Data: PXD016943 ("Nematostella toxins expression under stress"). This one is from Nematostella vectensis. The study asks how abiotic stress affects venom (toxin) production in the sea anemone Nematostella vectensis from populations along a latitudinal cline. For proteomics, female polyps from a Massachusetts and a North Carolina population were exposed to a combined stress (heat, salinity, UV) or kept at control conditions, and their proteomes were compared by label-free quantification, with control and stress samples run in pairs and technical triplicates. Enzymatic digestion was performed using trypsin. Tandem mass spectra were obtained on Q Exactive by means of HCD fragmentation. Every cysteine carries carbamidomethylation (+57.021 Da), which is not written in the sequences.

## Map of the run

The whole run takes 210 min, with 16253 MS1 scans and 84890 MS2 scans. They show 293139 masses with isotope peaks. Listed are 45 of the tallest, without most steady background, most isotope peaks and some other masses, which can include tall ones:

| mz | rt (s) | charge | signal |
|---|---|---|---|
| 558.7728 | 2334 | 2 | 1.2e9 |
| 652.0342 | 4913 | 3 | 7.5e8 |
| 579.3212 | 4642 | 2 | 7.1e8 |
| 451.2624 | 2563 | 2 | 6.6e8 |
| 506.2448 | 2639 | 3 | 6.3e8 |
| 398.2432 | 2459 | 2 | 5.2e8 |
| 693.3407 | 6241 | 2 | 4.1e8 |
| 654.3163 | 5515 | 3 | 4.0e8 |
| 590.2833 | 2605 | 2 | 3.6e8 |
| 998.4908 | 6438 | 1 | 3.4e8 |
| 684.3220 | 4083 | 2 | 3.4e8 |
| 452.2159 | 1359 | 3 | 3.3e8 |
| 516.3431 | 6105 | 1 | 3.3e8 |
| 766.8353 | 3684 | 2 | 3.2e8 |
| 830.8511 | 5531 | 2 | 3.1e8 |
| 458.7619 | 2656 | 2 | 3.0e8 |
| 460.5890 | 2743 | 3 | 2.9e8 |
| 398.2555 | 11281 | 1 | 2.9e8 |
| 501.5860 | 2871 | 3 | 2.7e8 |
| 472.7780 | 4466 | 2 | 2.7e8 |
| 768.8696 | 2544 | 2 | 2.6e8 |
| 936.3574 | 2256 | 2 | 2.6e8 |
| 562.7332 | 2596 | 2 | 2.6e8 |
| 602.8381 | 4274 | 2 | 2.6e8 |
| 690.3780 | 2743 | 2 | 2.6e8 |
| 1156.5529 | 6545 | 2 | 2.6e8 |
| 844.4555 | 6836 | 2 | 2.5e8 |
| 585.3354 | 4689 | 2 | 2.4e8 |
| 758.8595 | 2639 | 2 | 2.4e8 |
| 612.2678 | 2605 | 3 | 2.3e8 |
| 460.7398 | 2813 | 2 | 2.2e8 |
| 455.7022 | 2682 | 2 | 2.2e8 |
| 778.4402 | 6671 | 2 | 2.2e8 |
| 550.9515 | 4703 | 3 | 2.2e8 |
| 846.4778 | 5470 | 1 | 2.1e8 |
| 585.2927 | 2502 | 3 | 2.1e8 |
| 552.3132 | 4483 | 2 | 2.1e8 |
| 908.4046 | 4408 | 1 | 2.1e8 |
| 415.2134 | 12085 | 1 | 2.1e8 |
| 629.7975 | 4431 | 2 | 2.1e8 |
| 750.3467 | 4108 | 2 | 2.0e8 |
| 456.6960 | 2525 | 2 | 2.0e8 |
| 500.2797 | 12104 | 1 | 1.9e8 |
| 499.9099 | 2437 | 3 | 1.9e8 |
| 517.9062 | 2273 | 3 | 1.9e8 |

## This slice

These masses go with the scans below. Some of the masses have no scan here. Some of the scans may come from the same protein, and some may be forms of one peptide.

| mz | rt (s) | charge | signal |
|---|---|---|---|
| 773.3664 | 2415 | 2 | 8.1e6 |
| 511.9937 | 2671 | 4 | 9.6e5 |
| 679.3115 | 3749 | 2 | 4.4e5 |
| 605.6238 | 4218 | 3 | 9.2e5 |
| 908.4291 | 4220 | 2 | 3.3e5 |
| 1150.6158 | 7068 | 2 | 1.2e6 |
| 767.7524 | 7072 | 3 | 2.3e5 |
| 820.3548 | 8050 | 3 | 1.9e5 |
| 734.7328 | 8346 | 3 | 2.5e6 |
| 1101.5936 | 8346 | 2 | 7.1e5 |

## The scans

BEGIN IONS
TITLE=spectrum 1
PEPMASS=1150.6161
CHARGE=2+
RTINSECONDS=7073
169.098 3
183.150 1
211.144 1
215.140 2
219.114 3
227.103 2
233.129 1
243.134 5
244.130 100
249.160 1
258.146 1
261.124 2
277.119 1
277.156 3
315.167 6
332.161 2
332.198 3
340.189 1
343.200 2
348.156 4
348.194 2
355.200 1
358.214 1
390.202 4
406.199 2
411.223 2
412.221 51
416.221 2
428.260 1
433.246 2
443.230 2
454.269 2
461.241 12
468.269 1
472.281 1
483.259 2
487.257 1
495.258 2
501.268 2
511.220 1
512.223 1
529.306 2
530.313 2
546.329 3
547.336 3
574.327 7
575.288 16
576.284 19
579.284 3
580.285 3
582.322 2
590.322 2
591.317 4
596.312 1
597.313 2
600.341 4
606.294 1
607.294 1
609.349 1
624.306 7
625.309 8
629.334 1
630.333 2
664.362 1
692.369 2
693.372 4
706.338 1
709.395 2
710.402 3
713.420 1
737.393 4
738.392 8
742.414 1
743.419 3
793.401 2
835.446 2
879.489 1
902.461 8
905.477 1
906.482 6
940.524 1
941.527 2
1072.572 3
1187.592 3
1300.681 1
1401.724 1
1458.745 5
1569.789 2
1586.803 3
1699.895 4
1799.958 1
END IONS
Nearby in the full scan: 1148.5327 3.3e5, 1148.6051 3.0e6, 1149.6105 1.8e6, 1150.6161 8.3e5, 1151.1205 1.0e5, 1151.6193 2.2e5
ID: TLQSAVIQGTIDGLPVDSESLR isolated at M+1 [confident, 99%]
Fragment matches: b2+ (215.140); int SAV (258.146); b3+ (343.200); y3-NH3+ (358.214); b4-H2O+ (412.221); b5-H2O+ (483.259); y4-NH3+ (487.257); b5+ (501.268); b6-H2O+ (582.322); y5+ (591.317); b6+ (600.341); y13-H2O++ (692.369); y6+ (706.338); b7+ (713.420); y8+ (902.461); y10+ (1072.572); y11+ (1187.592); y12+ (1300.681); y13+ (1401.724); y14+ (1458.745); y15-NH3+ (1569.789); y15+ (1586.803); y16+ (1699.895)

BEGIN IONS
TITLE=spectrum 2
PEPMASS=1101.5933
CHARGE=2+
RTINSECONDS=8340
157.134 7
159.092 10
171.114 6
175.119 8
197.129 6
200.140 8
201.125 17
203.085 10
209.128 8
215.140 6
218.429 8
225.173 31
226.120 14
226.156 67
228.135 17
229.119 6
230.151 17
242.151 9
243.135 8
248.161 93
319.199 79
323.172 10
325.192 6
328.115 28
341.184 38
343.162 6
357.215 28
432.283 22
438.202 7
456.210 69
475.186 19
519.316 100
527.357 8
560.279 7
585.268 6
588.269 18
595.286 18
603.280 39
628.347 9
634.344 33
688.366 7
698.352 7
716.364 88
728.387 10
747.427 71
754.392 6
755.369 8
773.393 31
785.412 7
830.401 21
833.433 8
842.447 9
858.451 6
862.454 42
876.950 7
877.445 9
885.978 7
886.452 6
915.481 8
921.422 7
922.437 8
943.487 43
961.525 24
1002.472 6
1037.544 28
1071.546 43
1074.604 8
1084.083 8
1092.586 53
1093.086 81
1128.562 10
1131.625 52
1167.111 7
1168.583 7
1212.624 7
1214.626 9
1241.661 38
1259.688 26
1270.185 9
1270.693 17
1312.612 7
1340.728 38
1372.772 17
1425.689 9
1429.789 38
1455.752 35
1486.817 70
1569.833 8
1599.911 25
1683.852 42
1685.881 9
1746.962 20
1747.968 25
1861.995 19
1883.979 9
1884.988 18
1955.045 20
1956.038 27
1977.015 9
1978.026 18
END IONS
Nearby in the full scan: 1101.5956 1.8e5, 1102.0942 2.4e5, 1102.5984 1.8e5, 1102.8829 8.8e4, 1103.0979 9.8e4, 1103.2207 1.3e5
ID: KPDDFLGGLQGLVDLDSLATK [confident, 99%]
Fragment matches: int LG (171.114); int SL (201.125); b2-NH3+ (209.128); b2+ (226.156); int LGG (228.135); int DL (229.119); y2-H2O+ (230.151); int LQ (242.151); y2+ (248.161); y3+ (319.199); b3-H2O+ (323.172); int PDD (328.115); b3+ (341.184); y4+ (432.283); b4-H2O+ (438.202); b4+ (456.210); int PDDF (475.186); y5+ (519.316); b5-H2O+ (585.268); int PDDFL (588.269); b5+ (603.280); y6+ (634.344); a6+ (688.366); b6-H2O+ (698.352); b6+ (716.364); b14++ (728.387); y7+ (747.427); b7-H2O+ (755.369); b7+ (773.393); b8+ (830.401); b16-H2O++ (833.433); b16++ (842.447); y8+ (862.454); b17-H2O++ (876.950); b17-NH3++ (877.445); b9+ (943.487); y9+ (961.525); y20++ (1037.544); b10+ (1071.546); y10+ (1074.604); parent-H2O++ (1092.586); parent-NH3++ (1093.086); b11+ (1128.562); y11+ (1131.625); b12+ (1241.661); y12+ (1259.688); b13+ (1340.728); y13+ (1372.772); y14+ (1429.789); b14+ (1455.752); y15+ (1486.817); y16+ (1599.911); b16+ (1683.852); y17+ (1746.962); y17+ 13C (1747.968); y18+ (1861.995); b18+ (1883.979); b18+ 13C (1884.988); b19+ (1955.045); b19+ 13C (1956.038); y19+ (1977.015); y19+ 13C (1978.026)

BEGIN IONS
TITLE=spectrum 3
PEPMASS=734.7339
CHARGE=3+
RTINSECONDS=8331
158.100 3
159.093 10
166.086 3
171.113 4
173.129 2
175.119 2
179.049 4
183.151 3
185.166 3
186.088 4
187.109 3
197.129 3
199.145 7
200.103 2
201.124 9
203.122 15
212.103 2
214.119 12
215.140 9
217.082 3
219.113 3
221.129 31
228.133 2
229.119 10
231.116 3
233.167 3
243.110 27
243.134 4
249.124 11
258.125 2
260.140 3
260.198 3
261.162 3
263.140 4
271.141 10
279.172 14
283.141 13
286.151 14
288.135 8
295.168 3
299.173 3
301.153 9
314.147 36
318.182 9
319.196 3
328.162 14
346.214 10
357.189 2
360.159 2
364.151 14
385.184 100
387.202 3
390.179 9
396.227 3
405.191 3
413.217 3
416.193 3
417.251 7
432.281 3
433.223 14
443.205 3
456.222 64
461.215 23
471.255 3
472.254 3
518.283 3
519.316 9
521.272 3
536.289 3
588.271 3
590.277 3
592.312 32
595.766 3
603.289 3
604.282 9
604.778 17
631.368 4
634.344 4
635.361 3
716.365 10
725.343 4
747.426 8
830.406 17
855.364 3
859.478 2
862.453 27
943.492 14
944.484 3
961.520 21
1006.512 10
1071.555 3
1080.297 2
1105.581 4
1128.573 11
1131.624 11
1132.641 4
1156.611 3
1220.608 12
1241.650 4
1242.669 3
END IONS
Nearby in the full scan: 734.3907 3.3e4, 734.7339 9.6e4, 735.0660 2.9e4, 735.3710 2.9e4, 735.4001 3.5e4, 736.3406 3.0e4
The same neutral mass as scan 2, in a different charge state and at about the same time. Shared peaks include scan 2's y3+, y4+, y5+, y6+, y7+, y8+, y9+ and y11+.
ID: KPDDFLGGLQGLVDLDSLATK [confident, 99%]
Fragment matches: y3+ (319.196); b7++ (387.202); y4+ (432.281); b9++ (472.254); y5+ (519.316); y6+ (634.344); b6+ (716.365); y7+ (747.426); b8+ (830.406); y8+ (862.453); b9+ (943.492); y9-NH3+ (944.484); y9+ (961.520); b10+ (1071.555); b11+ (1128.573); y11+ (1131.624); b12+ (1241.650); y12-NH3+ (1242.669)

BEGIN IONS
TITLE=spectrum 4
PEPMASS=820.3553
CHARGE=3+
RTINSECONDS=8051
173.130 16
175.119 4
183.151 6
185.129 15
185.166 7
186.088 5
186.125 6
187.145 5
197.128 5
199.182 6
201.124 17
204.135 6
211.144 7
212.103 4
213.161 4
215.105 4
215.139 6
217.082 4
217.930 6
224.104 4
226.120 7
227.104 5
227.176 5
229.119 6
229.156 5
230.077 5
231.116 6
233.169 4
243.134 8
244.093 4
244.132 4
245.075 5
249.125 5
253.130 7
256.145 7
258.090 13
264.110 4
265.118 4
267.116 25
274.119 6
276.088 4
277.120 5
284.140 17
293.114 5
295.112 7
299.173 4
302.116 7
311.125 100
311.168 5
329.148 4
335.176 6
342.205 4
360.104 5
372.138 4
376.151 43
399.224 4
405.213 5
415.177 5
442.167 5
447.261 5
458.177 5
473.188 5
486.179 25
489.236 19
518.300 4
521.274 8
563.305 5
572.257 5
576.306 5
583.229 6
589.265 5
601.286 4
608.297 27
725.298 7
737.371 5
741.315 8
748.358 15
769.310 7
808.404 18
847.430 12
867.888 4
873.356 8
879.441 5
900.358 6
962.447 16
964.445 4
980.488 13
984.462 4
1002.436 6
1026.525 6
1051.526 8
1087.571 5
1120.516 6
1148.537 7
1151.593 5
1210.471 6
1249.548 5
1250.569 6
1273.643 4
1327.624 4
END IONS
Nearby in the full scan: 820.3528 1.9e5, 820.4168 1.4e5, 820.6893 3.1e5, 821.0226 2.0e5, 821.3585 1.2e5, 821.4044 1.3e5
ID: not identified

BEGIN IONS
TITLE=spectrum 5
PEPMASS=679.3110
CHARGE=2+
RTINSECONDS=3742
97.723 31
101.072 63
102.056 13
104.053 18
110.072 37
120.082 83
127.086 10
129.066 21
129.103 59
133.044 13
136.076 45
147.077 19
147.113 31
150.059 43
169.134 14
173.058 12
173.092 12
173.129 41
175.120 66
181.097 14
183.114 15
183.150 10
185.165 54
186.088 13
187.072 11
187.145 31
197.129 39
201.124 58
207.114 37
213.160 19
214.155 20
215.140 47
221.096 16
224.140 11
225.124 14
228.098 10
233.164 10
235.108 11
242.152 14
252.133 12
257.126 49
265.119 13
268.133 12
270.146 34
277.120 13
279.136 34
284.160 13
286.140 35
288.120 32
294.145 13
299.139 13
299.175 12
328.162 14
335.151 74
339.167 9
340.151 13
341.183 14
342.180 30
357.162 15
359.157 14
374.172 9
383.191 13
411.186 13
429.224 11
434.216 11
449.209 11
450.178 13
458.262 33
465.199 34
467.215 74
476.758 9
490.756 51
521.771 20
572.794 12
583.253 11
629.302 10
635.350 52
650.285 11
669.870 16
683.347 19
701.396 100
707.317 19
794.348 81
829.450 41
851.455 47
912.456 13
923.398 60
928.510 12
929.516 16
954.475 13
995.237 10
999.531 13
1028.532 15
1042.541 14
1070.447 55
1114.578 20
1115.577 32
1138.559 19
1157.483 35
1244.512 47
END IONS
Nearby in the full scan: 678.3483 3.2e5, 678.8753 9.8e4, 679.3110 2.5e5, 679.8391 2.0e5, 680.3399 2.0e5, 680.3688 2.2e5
ID: ISSFESGSLDCR [confident, 99%]
Fragment matches: imm. E (102.056); imm. F (120.082); imm. C(cam) (133.044); a2+ (173.129); y1+ (175.120); b2-H2O+ (183.114); b2+ (201.124); b3-H2O+ (270.146); y2+ (335.151); y3+ (450.178); y5+ (650.285); y6+ (707.317); y7+ (794.348); y8+ (923.398); y9+ (1070.447); y10+ (1157.483); y11+ (1244.512)

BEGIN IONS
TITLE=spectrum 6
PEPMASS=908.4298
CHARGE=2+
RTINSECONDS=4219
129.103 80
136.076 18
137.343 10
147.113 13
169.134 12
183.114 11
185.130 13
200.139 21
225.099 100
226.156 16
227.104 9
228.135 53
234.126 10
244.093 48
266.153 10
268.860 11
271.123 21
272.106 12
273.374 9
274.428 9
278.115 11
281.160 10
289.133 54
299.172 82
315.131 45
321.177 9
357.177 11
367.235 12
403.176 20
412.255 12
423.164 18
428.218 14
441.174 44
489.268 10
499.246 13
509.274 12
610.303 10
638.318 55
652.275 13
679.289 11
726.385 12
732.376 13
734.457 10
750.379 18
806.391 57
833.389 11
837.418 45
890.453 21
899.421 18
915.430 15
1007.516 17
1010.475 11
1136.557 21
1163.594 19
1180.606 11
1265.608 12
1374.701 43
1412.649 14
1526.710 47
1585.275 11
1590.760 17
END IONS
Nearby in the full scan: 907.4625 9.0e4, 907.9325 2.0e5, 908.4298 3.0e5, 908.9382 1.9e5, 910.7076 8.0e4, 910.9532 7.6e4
ID: SHSEPNPFLPSVSDSSK isolated at M+1 [leaning, 65%]
Fragment matches: y1-H2O+ (129.103); y1+ (147.113); b2+ (225.099); y3+ (321.177); b4-H2O+ (423.164); b4+ (441.174); b6+ (652.275); y8+ (806.391); parent-NH3++ (899.421); y11+ (1163.594); y13+ (1374.701); y15+ (1590.760)

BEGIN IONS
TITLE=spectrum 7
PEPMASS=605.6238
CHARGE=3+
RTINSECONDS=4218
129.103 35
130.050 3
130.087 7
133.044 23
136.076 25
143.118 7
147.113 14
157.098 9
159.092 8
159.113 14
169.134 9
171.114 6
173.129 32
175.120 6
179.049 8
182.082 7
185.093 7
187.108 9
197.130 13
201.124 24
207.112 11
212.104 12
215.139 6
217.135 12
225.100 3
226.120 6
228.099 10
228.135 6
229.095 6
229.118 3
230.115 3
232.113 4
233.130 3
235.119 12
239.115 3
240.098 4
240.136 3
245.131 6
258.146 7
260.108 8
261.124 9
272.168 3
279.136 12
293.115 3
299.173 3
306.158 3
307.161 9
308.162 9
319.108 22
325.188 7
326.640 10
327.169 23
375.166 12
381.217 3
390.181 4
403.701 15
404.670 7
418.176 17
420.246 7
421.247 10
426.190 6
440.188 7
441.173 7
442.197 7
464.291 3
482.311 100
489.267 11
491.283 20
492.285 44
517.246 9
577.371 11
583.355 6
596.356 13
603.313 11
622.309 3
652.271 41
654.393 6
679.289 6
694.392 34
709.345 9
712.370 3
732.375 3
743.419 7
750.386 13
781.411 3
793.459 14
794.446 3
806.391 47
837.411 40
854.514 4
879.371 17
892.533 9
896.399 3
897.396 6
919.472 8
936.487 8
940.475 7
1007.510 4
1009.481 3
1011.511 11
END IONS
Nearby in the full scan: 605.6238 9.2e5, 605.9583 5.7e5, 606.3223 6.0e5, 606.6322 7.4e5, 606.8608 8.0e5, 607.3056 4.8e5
ID: SHSEPNPFLPSVSDSSK [fairly confident, 90%]
Fragment matches: y1-H2O+ (129.103); y1-NH3+ (130.087); y1+ (147.113); b2+ (225.100); b6++ (326.640); b7++ (375.166); y8++ (403.701); b8-NH3++ (440.188); b4+ (441.173); y6+ (622.309); b6+ (652.271); y7+ (709.345); y8+ (806.391); b8-NH3+ (879.371); b8+ (896.399); y9+ (919.472); b9+ (1009.481)

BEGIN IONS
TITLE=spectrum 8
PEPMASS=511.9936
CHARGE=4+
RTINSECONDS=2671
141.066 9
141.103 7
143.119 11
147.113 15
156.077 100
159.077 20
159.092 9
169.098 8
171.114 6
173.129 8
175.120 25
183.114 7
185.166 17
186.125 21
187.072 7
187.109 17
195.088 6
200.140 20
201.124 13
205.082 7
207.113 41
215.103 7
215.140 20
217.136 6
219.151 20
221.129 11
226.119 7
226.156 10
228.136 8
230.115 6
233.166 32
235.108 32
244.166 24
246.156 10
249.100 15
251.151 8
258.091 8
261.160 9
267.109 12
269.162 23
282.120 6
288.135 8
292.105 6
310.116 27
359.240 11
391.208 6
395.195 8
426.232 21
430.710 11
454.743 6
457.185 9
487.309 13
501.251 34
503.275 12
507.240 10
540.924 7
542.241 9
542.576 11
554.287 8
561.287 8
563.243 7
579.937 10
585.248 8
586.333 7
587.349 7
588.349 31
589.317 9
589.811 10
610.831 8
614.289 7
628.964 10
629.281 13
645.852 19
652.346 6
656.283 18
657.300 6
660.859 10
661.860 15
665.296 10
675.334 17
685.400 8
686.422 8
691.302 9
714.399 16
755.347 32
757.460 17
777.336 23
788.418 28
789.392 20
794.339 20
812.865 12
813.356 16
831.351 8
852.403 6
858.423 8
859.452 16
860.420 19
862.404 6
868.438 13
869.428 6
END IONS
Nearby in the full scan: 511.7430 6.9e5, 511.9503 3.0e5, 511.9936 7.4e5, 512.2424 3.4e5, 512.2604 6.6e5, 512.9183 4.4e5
ID: GTFLDKDNEYACKPCPK isolated at M+2 [confident, 99%]
Fragment matches: b2-H2O+ (141.066); y1+ (147.113); b2+ (159.077); y2-H2O+ (226.156); y2+ (244.166); b3-H2O+ (288.135); y6++ (395.195); y7++ (430.710); y4+ (501.251); parent-NH3++++ (507.240); y13+++ (542.241); y13+++ 13C (542.576); y14+++ (579.937); y15+++ (628.964); y11++ (691.302); y12++ (755.347); y13++ (812.865); y7+ (860.420)

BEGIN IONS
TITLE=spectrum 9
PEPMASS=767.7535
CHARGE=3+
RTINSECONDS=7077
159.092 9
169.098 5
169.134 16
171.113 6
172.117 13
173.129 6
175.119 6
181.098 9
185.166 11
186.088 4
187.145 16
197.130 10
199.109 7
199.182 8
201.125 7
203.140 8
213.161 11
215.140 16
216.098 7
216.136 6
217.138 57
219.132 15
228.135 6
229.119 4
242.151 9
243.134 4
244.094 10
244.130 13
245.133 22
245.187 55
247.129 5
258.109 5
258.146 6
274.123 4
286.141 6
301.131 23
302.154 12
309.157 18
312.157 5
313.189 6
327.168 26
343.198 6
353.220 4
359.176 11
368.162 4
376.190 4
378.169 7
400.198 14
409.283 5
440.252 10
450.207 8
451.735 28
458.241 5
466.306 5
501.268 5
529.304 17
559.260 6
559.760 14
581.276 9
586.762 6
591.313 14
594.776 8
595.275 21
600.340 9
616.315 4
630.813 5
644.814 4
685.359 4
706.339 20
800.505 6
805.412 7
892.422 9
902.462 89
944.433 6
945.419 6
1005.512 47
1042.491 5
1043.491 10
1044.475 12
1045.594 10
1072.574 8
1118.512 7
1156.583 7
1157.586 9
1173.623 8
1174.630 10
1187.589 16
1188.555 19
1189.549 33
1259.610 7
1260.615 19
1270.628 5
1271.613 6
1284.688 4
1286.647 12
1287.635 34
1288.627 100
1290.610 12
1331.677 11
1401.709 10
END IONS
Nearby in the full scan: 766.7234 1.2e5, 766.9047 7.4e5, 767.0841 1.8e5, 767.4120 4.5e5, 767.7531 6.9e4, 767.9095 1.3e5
ID: TLQSAVIQGTIDGLPVDSESLR isolated at M+2 [confident, 98%]
Fragment matches: y1+ (175.119); a2+ (187.145); b2-H2O+ (197.130); b2+ (215.140); y4-NH3++ (244.130); int SAV (258.146); int IDG (286.141); int PVD (312.157); b3+ (343.198); y8++ (451.735); b5+ (501.268); y5+ (591.313); b6+ (600.340); y6+ (706.339); y7+ (805.412); y8+ (902.462); y10+ (1072.574); y11+ (1187.589); b13+ (1284.688); y13+ (1401.709)

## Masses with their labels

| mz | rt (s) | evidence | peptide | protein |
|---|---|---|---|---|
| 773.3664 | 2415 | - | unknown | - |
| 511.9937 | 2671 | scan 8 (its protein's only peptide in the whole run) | GTFLDKDNEYACKPCPK isolated at M+2 | Uncharacterized protein (A7RU40) (rests on one peptide) |
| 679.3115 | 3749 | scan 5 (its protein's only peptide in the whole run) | ISSFESGSLDCR | Uncharacterized protein (A7RU40) (rests on one peptide) |
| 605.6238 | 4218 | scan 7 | SHSEPNPFLPSVSDSSK | Uncharacterized protein (A7SH58) |
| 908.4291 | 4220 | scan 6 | SHSEPNPFLPSVSDSSK isolated at M+1 (uncertain) | Uncharacterized protein (A7SH58), if the peptide is right |
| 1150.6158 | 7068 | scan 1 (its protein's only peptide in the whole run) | TLQSAVIQGTIDGLPVDSESLR isolated at M+1 | Uncharacterized protein (A7RU40) (rests on one peptide) |
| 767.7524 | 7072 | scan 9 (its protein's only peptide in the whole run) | TLQSAVIQGTIDGLPVDSESLR isolated at M+2 | Uncharacterized protein (A7RU40) (rests on one peptide) |
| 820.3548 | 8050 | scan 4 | unknown | - |
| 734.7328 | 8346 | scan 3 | KPDDFLGGLQGLVDLDSLATK | Uncharacterized protein (A7SH58) |
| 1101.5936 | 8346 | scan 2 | KPDDFLGGLQGLVDLDSLATK | Uncharacterized protein (A7SH58) |

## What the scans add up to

- Scans 1, 5, 8 and 9: 3 peptides of Uncharacterized protein (NEMVEDRAFT_v1g202195, A7RU40). These scans cover residues 48-59, 578-594 and 858-879 of its 1177 residues.
- Scans 2, 3 and 7: 2 peptides of Uncharacterized protein (NEMVEDRAFT_v1g235477, A7SH58). These scans cover residues 135-172 of its 233 residues. Scan 6 may belong here too.